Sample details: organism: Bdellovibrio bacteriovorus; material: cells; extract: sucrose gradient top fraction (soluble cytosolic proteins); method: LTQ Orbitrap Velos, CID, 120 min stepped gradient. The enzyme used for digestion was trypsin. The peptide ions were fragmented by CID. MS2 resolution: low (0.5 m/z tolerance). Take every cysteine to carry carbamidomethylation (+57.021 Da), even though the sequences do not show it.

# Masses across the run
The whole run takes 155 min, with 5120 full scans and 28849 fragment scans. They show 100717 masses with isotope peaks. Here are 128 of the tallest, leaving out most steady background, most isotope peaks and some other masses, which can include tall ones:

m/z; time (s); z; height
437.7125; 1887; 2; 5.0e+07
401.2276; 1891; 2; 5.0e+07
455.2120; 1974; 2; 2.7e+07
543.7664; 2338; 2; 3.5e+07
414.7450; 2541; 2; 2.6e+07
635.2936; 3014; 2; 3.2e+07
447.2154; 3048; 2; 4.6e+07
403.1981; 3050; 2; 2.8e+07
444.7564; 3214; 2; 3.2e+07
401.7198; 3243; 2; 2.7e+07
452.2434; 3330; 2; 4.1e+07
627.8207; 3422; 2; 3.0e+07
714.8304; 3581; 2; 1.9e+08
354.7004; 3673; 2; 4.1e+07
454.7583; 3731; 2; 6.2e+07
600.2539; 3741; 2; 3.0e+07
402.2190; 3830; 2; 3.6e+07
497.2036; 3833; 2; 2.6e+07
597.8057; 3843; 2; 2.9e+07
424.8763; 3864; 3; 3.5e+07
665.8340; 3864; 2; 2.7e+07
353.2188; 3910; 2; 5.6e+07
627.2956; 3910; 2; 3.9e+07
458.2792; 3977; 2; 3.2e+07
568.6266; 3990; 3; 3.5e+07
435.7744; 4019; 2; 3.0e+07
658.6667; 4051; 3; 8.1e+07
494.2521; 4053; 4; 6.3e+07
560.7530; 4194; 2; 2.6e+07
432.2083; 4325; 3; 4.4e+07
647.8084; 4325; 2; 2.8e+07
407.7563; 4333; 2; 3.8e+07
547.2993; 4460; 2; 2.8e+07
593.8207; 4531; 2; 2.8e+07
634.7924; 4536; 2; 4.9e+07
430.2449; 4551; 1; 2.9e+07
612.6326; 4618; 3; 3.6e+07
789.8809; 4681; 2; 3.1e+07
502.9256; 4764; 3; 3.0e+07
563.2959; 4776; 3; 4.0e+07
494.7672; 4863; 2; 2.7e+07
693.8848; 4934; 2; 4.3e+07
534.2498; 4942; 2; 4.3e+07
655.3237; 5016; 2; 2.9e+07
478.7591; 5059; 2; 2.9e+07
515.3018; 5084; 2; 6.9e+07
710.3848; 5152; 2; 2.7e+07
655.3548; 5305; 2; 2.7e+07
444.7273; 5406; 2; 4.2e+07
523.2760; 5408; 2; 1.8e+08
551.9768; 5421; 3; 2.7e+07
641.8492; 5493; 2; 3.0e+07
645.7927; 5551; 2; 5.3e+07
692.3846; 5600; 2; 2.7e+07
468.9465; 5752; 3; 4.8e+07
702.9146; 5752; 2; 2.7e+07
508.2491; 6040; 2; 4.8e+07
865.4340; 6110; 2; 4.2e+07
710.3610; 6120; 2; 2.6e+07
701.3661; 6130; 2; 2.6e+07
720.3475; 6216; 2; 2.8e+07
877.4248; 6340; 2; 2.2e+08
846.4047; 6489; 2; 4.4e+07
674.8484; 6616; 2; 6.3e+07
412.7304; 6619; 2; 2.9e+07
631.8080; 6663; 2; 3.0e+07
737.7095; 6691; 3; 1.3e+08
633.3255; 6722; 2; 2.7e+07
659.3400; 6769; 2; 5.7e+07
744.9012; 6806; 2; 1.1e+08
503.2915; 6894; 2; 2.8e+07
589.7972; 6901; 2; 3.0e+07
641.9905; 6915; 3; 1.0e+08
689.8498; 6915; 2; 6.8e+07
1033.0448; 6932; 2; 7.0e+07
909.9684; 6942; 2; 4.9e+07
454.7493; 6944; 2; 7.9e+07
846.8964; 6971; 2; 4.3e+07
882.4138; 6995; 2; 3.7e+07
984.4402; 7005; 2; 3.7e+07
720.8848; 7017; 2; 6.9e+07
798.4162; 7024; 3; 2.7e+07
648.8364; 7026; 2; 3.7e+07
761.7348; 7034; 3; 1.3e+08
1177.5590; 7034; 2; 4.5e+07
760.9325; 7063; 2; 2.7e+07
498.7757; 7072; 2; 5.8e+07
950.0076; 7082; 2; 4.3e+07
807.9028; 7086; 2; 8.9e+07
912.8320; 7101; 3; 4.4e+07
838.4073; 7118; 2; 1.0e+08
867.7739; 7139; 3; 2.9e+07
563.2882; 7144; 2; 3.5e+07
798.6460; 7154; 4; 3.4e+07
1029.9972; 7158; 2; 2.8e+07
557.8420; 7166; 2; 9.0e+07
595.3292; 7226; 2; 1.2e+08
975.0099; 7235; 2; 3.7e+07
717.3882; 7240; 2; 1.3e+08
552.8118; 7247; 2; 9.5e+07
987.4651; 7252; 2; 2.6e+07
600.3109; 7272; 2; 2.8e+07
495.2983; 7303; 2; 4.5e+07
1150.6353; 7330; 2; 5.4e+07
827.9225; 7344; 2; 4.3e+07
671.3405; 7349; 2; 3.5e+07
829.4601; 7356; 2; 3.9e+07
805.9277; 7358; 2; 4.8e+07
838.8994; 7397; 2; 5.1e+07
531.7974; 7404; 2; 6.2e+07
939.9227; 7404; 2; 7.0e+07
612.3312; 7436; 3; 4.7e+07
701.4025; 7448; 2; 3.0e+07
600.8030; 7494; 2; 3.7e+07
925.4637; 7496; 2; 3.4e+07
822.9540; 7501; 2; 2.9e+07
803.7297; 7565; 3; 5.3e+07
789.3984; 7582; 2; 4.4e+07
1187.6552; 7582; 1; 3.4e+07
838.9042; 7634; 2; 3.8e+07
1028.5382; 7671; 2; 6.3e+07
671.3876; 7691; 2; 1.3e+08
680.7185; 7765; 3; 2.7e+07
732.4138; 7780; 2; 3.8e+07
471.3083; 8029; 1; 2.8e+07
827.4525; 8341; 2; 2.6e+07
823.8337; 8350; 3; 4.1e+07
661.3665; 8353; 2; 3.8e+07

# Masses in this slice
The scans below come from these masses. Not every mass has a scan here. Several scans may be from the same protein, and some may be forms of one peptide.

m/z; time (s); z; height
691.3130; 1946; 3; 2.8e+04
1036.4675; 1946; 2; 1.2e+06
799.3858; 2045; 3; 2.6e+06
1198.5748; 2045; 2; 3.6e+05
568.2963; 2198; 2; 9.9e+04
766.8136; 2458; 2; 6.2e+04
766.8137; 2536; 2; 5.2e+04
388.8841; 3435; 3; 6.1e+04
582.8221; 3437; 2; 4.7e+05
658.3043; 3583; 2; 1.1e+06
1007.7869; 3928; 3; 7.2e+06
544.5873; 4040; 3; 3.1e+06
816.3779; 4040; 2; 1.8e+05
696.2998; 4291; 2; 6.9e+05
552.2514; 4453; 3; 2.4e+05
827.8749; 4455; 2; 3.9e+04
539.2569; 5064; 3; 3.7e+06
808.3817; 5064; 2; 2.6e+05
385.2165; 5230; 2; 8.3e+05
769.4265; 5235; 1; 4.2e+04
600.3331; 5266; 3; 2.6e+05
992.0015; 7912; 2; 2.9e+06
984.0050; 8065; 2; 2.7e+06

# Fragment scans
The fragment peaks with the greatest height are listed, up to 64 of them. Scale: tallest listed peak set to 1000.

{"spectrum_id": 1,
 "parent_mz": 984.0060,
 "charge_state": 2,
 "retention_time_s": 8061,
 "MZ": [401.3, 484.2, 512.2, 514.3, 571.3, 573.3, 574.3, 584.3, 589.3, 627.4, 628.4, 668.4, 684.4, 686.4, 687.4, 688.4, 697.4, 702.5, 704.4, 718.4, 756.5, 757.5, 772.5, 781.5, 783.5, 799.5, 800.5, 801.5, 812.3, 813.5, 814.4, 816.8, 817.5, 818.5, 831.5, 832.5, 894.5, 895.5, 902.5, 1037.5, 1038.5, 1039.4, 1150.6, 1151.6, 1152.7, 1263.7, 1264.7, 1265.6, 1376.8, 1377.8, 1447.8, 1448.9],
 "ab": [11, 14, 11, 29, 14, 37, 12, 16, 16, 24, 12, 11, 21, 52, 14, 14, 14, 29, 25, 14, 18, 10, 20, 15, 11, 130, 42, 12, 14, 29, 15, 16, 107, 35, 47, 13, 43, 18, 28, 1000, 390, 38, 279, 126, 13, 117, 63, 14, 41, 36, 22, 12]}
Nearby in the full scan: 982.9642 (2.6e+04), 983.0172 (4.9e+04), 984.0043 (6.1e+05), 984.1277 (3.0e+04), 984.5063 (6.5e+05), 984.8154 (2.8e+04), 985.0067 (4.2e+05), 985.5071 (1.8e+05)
Plausible peptides:
#1 EVGSFALLIPQDLYMDR 99%
Interpreted peaks: b6-H2O 573.3 | b6-H2O 13C 574.3 | y4 584.3 | b7-H2O 686.4 | b7-H2O 13C 687.4 | y5 697.4 | b7 704.4 | b8-H2O 799.5 | b8 817.5 | b8 13C 818.5 | a9 902.5 | y8 1037.5 | y8 13C 1038.5 | y9 1150.6 | y9 13C 1151.6 | y10 1263.7 | y10 13C 1264.7 | y11 1376.8 | y11 13C 1377.8 | y12 1447.8 | y12 13C 1448.9

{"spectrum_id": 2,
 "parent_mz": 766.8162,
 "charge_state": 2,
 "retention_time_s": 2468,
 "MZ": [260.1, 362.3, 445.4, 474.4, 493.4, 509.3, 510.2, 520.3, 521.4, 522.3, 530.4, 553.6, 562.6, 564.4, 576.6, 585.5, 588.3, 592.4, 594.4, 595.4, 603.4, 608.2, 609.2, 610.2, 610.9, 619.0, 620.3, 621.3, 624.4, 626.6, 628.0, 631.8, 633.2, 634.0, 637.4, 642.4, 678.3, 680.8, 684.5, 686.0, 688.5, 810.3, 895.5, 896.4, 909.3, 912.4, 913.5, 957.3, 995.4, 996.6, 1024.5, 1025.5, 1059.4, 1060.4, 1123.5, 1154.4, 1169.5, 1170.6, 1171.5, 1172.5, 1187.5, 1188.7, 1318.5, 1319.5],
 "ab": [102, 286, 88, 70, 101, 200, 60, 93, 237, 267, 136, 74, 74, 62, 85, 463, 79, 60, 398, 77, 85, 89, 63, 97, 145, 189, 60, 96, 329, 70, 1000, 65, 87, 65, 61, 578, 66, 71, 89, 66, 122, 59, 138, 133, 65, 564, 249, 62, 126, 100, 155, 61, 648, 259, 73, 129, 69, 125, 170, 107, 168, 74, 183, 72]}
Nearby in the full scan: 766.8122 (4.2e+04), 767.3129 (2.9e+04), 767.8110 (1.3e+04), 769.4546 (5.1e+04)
Plausible peptides:
#1 TLMQM(ox)CQDM(ox)SQK 99%
Interpreted peaks: y3 362.3 | b4 474.4 | y4 509.3 | y4 13C 510.2 | y8-H2O^2 521.4 | y8^2 530.4 | y9-H2O^2 585.5 | y9^2 594.4 | b5-H2O 603.4 | b5 621.3 | y5 624.4 | y7-NH3 895.5 | b7 909.3 | y7 912.4 | y7 13C 913.5 | b8 1024.5 | b8 13C 1025.5 | y8 1059.4 | y8 13C 1060.4 | b9-NH3 1154.4 | y9-H2O 1169.5 | y9-NH3 1170.6 | b9 1171.5 | b9 13C 1172.5 | y9 1187.5 | y9 13C 1188.7 | y10 1318.5 | y10 13C 1319.5

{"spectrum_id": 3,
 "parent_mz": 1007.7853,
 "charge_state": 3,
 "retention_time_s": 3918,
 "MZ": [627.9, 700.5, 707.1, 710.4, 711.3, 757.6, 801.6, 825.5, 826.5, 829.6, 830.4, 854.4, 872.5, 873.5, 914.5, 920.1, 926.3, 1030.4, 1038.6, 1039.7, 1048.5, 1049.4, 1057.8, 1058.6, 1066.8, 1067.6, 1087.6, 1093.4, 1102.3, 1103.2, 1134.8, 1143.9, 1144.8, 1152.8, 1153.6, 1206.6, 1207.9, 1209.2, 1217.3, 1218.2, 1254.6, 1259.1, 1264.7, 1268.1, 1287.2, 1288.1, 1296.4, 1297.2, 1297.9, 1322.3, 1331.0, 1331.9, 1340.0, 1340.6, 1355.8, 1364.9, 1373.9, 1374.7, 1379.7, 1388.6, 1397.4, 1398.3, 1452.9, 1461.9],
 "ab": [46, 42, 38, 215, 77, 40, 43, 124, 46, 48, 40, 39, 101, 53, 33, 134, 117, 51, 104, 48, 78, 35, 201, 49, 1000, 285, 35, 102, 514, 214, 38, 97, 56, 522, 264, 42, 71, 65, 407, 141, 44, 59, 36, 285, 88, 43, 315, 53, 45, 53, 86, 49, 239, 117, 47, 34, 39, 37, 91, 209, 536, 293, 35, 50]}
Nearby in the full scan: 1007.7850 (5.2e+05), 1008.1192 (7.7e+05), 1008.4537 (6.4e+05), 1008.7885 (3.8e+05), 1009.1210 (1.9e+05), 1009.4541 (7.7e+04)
Plausible peptides:
#1 VEDSGTETAGTGTGTGSTGTGGTTIDYRDEK 99%
Interpreted peaks: y5 710.4 | y6 825.5 | y6 13C 826.5 | y16^2 829.6 | b9-H2O 872.5 | b9-H2O 13C 873.5 | b11-H2O 1030.4 | b11 1048.5 | b11 13C 1049.4 | y22^2 1066.8 | y23^2 1102.3 | y24^2 1152.8 | b13 1206.6 | y25^2 1217.3 | y11 1254.6 | y26^2 1268.1 | y27-H2O^2 1287.2 | y27^2 1296.4 | y28^2 1340.0 | y12 1355.8 | b29^2 1373.9 | y29-NH3^2 or y29-H2O^2 1388.6 | y29^2 1397.4 | y30^2 1461.9

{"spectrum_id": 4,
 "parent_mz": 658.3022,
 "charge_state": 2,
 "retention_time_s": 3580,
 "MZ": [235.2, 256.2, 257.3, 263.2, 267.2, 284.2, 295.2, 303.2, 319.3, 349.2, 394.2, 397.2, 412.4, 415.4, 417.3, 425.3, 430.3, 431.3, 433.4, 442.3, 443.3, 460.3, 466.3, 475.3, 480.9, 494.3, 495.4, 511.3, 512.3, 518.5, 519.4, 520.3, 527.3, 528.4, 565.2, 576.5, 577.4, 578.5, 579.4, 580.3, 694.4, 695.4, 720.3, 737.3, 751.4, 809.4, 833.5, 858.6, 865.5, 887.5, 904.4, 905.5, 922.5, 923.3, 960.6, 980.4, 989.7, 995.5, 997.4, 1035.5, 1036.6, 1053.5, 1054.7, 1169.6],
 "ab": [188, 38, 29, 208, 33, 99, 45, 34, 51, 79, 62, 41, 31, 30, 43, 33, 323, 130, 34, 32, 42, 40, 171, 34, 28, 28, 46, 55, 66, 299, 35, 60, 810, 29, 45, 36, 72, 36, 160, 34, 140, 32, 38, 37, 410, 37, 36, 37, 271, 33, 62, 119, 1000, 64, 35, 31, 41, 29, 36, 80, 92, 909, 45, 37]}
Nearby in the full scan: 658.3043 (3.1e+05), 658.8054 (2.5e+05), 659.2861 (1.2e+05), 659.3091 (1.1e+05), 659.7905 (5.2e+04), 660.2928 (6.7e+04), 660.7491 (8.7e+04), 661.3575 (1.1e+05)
Plausible peptides:
#1 VYMGNGDIM(ox)TAK 98%
Interpreted peaks: a2 235.2 | b2 263.2 | y3 319.3 | b3 394.2 | y4 466.3 | y10-H2O^2 518.5 | y10^2 527.3 | b5 565.2 | y5 579.4 | y5 13C 580.3 | y6 694.4 | y6 13C 695.4 | b7-NH3 720.3 | b7 737.3 | y7 751.4 | b8-NH3 833.5 | y8 865.5 | y9-H2O 904.4 | y9-NH3 905.5 | y9 922.5 | y9 13C 923.3 | b9-NH3 980.4 | b9 997.4 | y10-H2O 1035.5 | y10-NH3 1036.6 | y10 1053.5 | y10 13C 1054.7 | b11 1169.6

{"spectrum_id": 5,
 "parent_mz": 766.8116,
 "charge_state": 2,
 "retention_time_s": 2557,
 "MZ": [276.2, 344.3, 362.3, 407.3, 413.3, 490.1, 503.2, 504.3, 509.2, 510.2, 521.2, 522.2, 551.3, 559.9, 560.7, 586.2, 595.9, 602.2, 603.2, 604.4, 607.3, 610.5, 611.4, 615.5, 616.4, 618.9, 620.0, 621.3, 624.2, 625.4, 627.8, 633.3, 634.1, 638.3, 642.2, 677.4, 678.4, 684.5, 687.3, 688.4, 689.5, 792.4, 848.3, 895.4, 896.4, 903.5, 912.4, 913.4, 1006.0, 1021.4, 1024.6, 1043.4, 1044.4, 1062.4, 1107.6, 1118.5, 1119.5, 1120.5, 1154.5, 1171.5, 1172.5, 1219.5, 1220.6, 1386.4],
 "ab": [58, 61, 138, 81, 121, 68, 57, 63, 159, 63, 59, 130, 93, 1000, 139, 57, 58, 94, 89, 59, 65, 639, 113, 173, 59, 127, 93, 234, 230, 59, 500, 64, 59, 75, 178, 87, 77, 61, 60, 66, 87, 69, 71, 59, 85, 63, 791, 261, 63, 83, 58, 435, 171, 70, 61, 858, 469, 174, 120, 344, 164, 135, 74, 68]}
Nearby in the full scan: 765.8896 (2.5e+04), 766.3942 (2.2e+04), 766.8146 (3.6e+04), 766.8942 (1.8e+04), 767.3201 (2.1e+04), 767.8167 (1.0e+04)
The same precursor as scan 2. A modification may sit on another residue here, which would move the fragments between the two sites. The peaks in common include that scan's b5, y4, y5 and y7.
Plausible peptides:
#1 TLM(ox)QMCQDM(ox)SQK 99%
Interpreted peaks: y3 or b3 362.3 | y4 509.2 | y4 13C 510.2 | y8^2 522.2 | y9^2 586.2 | y5-NH3 607.3 | b5 621.3 | y5 624.2 | y5 13C 625.4 | y7-NH3 895.4 | y7 912.4 | y7 13C 913.4 | y8 1043.4 | y8 13C 1044.4 | b9-NH3 or y9-NH3 1154.5 | y9 1171.5 | y9 13C 1172.5 | b11 1386.4

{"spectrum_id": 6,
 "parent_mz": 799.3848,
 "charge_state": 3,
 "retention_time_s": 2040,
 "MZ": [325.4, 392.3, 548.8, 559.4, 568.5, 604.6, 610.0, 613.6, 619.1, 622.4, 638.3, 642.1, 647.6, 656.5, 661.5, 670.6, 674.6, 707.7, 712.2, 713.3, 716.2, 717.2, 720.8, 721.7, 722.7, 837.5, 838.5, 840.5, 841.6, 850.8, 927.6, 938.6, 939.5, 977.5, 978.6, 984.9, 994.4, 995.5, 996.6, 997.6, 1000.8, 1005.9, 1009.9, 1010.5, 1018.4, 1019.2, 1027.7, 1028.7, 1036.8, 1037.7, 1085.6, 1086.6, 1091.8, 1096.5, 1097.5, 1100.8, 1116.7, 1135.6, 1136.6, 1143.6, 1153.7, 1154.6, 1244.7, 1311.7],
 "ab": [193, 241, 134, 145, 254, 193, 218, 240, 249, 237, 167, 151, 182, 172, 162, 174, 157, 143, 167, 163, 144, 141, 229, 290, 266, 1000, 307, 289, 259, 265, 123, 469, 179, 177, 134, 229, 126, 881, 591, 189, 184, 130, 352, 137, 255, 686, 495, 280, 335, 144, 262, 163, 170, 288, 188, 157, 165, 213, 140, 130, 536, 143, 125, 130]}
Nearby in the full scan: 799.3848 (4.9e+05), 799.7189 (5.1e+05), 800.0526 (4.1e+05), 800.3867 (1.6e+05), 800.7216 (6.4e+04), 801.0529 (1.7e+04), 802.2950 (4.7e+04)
Plausible peptides:
#1 PVKPTSTESGTGTGTGTGTGTESGTK 99%
Interpreted peaks: b3 325.4 | y4 392.3 | y12^2 548.8 | b13-H2O^2 613.6 | y6 622.4 | y15^2 656.5 | y9 837.5 | y9 13C 838.5 | b8 840.5 | b9 927.6 | y10 938.6 | y10 13C 939.5 | y11-H2O 977.5 | y11-H2O 13C 978.6 | y11 995.5 | y11 13C 996.6 | y23-H2O^2 1027.7 | y23^2 1036.8 | b11 1085.6 | b11 13C 1086.6 | y12 1096.5 | y12 13C 1097.5 | y24^2 1100.8 | b25-H2O^2 1116.7 | y13 1153.7 | y13 13C 1154.6 | y15 1311.7

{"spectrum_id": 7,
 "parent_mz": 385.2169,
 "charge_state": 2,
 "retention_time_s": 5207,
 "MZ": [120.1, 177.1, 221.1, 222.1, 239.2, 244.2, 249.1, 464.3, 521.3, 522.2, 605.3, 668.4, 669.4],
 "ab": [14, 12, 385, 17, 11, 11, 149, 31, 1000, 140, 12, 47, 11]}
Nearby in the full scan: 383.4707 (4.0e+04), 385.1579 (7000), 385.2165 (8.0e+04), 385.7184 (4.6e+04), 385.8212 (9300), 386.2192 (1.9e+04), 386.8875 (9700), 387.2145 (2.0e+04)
Plausible peptides:
#1 TFGGFLK 99%
Interpreted peaks: imm. F 120.1 | a2 221.1 | b2 249.1 | y4 464.3 | y5 521.3 | y5 13C 522.2 | b6-H2O 605.3 | y6 668.4 | y6 13C 669.4

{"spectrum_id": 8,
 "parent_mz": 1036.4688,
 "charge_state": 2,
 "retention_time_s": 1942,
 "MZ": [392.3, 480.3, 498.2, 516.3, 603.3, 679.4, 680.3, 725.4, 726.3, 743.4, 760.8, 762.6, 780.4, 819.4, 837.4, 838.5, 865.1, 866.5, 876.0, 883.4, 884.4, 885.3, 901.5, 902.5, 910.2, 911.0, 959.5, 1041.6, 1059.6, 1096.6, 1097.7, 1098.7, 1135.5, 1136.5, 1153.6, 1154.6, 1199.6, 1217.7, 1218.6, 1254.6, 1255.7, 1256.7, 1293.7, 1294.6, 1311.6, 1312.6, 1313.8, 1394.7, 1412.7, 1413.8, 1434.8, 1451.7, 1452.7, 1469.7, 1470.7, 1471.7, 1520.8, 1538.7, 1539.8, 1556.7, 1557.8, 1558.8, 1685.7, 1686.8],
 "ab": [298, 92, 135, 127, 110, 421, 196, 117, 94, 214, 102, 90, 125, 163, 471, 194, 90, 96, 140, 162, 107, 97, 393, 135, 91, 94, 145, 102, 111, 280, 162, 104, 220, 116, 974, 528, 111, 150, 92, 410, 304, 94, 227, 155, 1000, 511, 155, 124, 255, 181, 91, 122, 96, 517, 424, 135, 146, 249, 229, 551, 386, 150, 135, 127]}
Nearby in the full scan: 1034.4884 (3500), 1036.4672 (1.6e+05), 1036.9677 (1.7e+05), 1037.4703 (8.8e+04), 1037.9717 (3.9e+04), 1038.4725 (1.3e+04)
Compared with scan 6, this peptide measures about 324.21 Da lighter. The peaks in common include scan 6's y4, y9, y12, y13 and y15. Shifted by that mass: scan 6's b8 to 516.3 (b5 here), b9 to 603.3 (b6 here).
Plausible peptides:
#1 PTSTESGTGTGTGTGTGTESGTK 99%
Interpreted peaks: y4 392.3 | b5-H2O 498.2 | b5 516.3 | b6 603.3 | y7 679.4 | y7 13C 680.3 | b8-H2O 743.4 | y8 780.4 | y9-H2O 819.4 | y9 837.4 | y9 13C 838.5 | b10-H2O 901.5 | b10-H2O 13C 902.5 | b12-H2O 1059.6 | y12 1096.6 | y12 13C 1097.7 | y13 1153.6 | y13 13C 1154.6 | y14 1254.6 | y14 13C 1255.7 | y15-H2O 1293.7 | y15 1311.6 | y15 13C 1312.6 | y16-H2O 1394.7 | y16 1412.7 | y16 13C 1413.8 | y17-H2O 1451.7 | y17 1469.7 | y17 13C 1470.7 | y18-H2O 1538.7 | y18 1556.7 | y18 13C 1557.8 | y19 1685.7 | y19 13C 1686.8

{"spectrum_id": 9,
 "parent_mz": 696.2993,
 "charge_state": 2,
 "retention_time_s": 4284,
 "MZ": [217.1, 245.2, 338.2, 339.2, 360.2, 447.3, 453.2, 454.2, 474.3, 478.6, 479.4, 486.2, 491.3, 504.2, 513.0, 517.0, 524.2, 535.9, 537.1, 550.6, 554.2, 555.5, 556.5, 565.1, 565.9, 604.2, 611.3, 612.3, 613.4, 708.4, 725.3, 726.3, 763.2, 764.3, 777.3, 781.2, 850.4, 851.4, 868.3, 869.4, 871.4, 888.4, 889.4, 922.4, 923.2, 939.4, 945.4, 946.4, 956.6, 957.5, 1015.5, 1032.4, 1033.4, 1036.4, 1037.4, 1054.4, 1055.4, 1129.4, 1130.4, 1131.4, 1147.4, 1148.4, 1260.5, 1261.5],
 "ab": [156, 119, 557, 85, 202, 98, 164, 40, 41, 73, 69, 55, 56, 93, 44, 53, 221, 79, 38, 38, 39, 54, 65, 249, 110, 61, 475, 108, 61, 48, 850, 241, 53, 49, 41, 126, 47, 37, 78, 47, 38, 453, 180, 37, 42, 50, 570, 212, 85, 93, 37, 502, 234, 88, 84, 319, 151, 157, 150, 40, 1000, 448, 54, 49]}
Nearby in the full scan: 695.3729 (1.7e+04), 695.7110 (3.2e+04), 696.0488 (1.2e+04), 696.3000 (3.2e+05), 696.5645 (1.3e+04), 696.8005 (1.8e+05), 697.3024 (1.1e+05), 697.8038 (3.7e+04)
Plausible peptides:
#1 MLDSGYNSADYR 99%
Interpreted peaks: a2 217.1 | b2 245.2 | y2 338.2 | b3 360.2 | b4 447.3 | y3 453.2 | y3 13C 454.2 | b5-H2O 486.2 | b5 504.2 | y4 524.2 | y5 611.3 | y5 13C 612.3 | y6-NH3 708.4 | y6 725.3 | y6 13C 726.3 | b7-H2O 763.2 | b7 781.2 | b8-H2O 850.4 | b8 868.3 | b8 13C 869.4 | y7-NH3 871.4 | y7 888.4 | y7 13C 889.4 | b9-NH3 922.4 | b9 939.4 | y8 945.4 | y8 13C 946.4 | y9 1032.4 | y9 13C 1033.4 | b10-H2O 1036.4 | b10 1054.4 | b10 13C 1055.4 | y10-H2O 1129.4 | y10 1147.4 | y10 13C 1148.4 | y11 1260.5 | y11 13C 1261.5

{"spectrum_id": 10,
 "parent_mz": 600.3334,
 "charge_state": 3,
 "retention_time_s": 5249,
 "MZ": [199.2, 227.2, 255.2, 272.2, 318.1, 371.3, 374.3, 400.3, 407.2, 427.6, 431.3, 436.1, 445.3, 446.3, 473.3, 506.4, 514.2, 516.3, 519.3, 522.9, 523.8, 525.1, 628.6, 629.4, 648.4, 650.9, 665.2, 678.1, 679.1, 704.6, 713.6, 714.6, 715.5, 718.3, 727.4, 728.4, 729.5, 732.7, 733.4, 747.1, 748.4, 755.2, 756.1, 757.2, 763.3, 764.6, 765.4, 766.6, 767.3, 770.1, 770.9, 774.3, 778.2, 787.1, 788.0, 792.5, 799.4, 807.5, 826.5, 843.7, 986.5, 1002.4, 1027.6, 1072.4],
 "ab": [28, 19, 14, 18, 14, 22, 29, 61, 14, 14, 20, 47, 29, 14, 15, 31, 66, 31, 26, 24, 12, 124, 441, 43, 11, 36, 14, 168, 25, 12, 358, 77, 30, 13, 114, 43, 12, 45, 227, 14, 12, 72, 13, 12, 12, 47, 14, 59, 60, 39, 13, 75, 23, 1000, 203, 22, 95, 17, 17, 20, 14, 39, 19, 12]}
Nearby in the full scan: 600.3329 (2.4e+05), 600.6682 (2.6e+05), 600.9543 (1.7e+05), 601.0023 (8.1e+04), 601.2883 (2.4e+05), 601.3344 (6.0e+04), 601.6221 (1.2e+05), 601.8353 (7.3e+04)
Plausible peptides:
#1 LIM(ox)AVGDRTVEVQVPR 99%
Interpreted peaks: a2 199.2 | y3 371.3 | b3 374.3 | b4 445.3 | y14^3 525.1 | y11^2 628.6 | b12^2 650.9 | y12^2 678.1 | y13^2 713.6 | y6 727.4 | y6 13C 728.4 | b14^2 764.6 | y14^2 787.1 | y15^2 843.7

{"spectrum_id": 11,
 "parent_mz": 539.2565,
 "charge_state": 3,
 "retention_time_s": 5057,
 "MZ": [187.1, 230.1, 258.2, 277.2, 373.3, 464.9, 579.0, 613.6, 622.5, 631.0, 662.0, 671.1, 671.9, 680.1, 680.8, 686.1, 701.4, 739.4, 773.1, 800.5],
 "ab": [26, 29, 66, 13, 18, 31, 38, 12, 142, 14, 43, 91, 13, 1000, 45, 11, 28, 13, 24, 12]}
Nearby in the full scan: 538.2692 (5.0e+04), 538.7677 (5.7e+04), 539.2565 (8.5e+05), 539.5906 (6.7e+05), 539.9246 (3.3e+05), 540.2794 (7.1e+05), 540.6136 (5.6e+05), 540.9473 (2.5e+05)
Plausible peptides:
#1 AWDSTMNAGDVALHK 90%
Interpreted peaks: b3^2 187.1 | a2 230.1 | b2 258.2 | y11^2 579.0 | y12^2 622.5 | y13-H2O^2 671.1 | y13^2 680.1 | y7 739.4 | y14^2 773.1

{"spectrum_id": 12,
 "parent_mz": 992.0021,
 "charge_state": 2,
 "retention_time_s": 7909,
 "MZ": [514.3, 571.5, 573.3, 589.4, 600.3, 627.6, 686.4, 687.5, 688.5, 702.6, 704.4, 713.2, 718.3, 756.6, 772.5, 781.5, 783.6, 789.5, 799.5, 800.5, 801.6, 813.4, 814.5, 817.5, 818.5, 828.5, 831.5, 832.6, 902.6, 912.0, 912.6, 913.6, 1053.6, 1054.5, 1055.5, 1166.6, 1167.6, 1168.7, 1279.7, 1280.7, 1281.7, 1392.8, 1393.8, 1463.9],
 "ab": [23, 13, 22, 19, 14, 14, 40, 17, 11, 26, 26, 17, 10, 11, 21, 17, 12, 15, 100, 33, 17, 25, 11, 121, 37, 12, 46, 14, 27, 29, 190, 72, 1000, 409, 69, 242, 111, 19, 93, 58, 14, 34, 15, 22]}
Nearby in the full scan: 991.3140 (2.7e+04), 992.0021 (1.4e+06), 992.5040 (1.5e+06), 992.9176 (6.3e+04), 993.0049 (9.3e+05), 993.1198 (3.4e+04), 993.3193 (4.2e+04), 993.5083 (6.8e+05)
Compared with scan 1, the neutral mass is about 15.99 Da heavier. Shared peaks include that scan's b7 and b8. Shifted by that mass: that scan's y4 to 600.3, y8 to 1053.6, y9 to 1166.6, y10 to 1279.7, y11 to 1392.8.
Plausible peptides:
#1 EVGSFALLIPQDLYM(ox)DR 99%
Interpreted peaks: b6-H2O 573.3 | y4 600.3 | b7-H2O 686.4 | b7-H2O 13C 687.5 | b7 704.4 | b8-H2O 799.5 | b8-H2O 13C 800.5 | b8 817.5 | b8 13C 818.5 | a9 902.6 | b9-H2O 912.6 | y8 1053.6 | y8 13C 1054.5 | y9 1166.6 | y9 13C 1167.6 | y10 1279.7 | y10 13C 1280.7 | y11 1392.8 | y11 13C 1393.8 | y12 1463.9

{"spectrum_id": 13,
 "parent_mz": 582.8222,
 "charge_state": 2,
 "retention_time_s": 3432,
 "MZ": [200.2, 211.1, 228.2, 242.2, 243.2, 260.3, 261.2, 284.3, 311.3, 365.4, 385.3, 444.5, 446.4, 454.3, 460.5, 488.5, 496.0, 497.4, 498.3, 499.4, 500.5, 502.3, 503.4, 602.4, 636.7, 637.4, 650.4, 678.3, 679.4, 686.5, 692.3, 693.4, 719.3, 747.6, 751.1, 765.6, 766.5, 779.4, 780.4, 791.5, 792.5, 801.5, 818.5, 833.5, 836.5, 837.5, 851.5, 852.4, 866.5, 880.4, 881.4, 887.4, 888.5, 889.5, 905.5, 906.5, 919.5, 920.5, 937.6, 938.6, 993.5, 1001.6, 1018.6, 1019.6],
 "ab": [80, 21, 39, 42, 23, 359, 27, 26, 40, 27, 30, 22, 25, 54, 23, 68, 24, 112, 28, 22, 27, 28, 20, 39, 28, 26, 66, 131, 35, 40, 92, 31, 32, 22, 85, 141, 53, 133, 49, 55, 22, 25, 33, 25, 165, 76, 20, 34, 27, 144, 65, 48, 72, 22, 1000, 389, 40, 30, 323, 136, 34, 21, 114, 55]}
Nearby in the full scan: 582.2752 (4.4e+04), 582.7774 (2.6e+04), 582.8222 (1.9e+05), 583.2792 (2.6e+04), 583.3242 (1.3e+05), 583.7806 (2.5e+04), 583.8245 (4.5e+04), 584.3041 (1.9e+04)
Plausible peptides:
#1 NLTAYRADLK 99%
Interpreted peaks: a2 200.2 | b2-NH3 211.1 | b2 228.2 | y2-H2O 242.2 | y2 260.3 | b3-H2O 311.3 | y4 446.4 | y5 602.4 | y6 765.6 | y6 13C 766.5 | y7-H2O 818.5 | y7 836.5 | y7 13C 837.5 | b8-H2O 887.4 | b8-NH3 888.5 | b8-NH3 13C 889.5 | b8 905.5 | b8 13C 906.5 | y8-H2O 919.5 | y8 937.6 | y8 13C 938.6 | b9-NH3 1001.6 | b9 1018.6 | b9 13C 1019.6

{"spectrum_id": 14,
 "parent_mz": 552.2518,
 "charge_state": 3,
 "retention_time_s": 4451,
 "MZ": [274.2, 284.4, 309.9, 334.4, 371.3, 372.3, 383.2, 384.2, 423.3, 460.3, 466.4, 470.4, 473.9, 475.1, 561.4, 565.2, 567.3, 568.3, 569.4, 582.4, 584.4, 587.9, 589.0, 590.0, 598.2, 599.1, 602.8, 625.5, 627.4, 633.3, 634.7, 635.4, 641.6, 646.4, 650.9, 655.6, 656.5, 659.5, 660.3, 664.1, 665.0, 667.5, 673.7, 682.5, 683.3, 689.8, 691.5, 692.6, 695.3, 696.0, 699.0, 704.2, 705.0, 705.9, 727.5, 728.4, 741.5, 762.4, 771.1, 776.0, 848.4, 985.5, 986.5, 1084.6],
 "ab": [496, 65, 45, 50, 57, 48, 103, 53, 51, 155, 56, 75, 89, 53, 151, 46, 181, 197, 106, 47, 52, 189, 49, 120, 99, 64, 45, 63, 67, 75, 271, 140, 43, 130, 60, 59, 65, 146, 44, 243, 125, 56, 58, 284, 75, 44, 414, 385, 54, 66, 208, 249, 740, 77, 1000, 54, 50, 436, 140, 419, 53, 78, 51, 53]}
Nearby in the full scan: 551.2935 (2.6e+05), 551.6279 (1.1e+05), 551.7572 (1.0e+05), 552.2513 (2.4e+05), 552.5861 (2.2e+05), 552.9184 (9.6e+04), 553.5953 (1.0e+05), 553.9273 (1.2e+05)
Plausible peptides:
#1 NSGQM(ox)GDRFWADVR 99%
Interpreted peaks: y2 274.2 | y4 460.3 | y9^2 561.4 | b10^2 598.2 | y10^2 634.7 | y5 646.4 | b12-H2O^2 682.5 | b12^2 691.5 | y11^2 699.0 | y12^2 727.5 | y13^2 771.1

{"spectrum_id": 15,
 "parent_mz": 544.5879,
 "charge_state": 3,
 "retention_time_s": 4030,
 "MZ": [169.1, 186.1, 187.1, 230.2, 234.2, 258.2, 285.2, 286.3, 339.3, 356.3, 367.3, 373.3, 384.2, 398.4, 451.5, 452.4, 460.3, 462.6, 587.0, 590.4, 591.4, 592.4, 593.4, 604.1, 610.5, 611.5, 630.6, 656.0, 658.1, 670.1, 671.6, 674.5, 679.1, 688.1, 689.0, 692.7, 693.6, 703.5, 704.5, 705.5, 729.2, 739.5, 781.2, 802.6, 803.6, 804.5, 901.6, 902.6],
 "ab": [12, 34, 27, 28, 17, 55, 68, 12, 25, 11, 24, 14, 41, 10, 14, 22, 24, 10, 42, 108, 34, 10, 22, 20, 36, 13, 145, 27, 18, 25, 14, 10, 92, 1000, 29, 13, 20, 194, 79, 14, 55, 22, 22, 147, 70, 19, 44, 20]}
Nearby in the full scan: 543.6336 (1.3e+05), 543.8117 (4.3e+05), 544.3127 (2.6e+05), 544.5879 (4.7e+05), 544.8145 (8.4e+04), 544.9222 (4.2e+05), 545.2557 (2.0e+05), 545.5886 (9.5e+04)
Relative to scan 11, this peptide measures about 15.99 Da heavier. The peaks in common include scan 11's b2 and y7. Shifted by that mass, divided by the ion's charge: scan 11's y11^2 to 587.0, y12^2 to 630.6, y13^2 to 688.1, y14^2 to 781.2.
Plausible peptides:
#1 AWDSTM(ox)NAGDVALHK 99%
Interpreted peaks: a2 230.2 | b2 258.2 | b4 460.3 | y11^2 587.0 | y12^2 630.6 | y13-H2O^2 or y13-NH3^2 679.1 | y13^2 688.1 | y7 739.5 | y14^2 781.2

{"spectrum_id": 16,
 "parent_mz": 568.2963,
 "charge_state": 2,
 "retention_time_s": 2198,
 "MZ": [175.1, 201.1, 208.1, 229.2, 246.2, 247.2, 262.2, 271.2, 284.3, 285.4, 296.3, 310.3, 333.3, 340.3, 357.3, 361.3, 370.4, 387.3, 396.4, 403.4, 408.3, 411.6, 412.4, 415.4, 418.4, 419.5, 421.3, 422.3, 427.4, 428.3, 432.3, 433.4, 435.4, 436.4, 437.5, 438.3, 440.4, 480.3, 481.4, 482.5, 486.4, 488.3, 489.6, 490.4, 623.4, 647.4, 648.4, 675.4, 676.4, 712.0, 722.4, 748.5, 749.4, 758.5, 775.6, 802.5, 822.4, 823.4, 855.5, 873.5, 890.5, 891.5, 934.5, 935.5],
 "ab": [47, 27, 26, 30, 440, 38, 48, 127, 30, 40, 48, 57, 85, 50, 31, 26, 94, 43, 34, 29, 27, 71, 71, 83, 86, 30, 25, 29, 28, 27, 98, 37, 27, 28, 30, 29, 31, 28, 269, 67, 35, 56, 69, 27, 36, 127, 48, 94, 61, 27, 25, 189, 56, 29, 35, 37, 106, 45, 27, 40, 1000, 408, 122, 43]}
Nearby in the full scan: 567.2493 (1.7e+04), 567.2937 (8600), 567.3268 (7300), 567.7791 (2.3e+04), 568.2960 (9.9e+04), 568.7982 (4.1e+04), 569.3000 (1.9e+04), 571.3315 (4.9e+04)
Plausible peptides:
#1 AGREVYVDAR 90%
Interpreted peaks: y1 175.1 | y2-NH3 229.2 | y2 246.2 | b3 285.4 | y3 361.3 | b4-H2O 396.4 | b9^2 481.4 | y5 623.4 | y6 722.4 | b7-NH3 758.5 | b7 775.6 | b8-NH3 873.5 | b8 890.5 | b8 13C 891.5

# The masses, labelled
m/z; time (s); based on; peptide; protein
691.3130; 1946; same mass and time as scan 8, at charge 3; PTSTESGTGTGTGTGTGTESGTK; Uncharacterized protein (Q6ML11)
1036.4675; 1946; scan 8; PTSTESGTGTGTGTGTGTESGTK; Uncharacterized protein (Q6ML11)
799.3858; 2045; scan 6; PVKPTSTESGTGTGTGTGTGTESGTK; Uncharacterized protein (Q6ML11)
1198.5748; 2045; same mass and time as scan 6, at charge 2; PVKPTSTESGTGTGTGTGTGTESGTK; Uncharacterized protein (Q6ML11)
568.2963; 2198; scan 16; AGREVYVDAR; Uncharacterized protein (Q6ML11)
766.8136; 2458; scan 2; TLMQM(ox)CQDM(ox)SQK; Uncharacterized protein (Q6ML11)
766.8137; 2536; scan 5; TLM(ox)QMCQDM(ox)SQK; Uncharacterized protein (Q6ML11)
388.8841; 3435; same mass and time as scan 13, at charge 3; NLTAYRADLK; Uncharacterized protein (Q6ML11)
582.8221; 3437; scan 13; NLTAYRADLK; Uncharacterized protein (Q6ML11)
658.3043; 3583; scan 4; VYMGNGDIM(ox)TAK; Uncharacterized protein (Q6ML11)
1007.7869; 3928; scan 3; VEDSGTETAGTGTGTGSTGTGGTTIDYRDEK; Uncharacterized protein (Q6ML11)
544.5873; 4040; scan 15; AWDSTM(ox)NAGDVALHK; Uncharacterized protein (Q6ML11)
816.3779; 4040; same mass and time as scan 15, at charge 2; AWDSTM(ox)NAGDVALHK; Uncharacterized protein (Q6ML11)
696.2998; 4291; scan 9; MLDSGYNSADYR; Uncharacterized protein (Q6ML11)
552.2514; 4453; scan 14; NSGQM(ox)GDRFWADVR; Uncharacterized protein (Q6ML11)
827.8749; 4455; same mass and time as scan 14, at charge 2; NSGQM(ox)GDRFWADVR; Uncharacterized protein (Q6ML11)
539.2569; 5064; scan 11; AWDSTMNAGDVALHK; Uncharacterized protein (Q6ML11)
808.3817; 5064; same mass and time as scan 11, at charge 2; AWDSTMNAGDVALHK; Uncharacterized protein (Q6ML11)
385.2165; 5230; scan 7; TFGGFLK; Uncharacterized protein (Q6ML11)
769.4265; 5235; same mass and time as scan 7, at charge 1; TFGGFLK; Uncharacterized protein (Q6ML11)
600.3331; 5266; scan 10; LIM(ox)AVGDRTVEVQVPR; Uncharacterized protein (Q6ML11)
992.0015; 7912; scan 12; EVGSFALLIPQDLYM(ox)DR; Uncharacterized protein (Q6ML11)
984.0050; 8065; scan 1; EVGSFALLIPQDLYMDR; Uncharacterized protein (Q6ML11)

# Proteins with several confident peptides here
- Scans 1, 2, 3, 4, 5, 6, 7, 8, 9, 10, 11, 12, 13, 14, 15 and 16: 13 peptides of Uncharacterized protein (Bd2212, Q6ML11). These scans cover residues 187-196, 228-259, 311-322, 329-349, 376-387, 403-414, 456-471, 514-523, 536-561 and 572-602 of its 995 residues.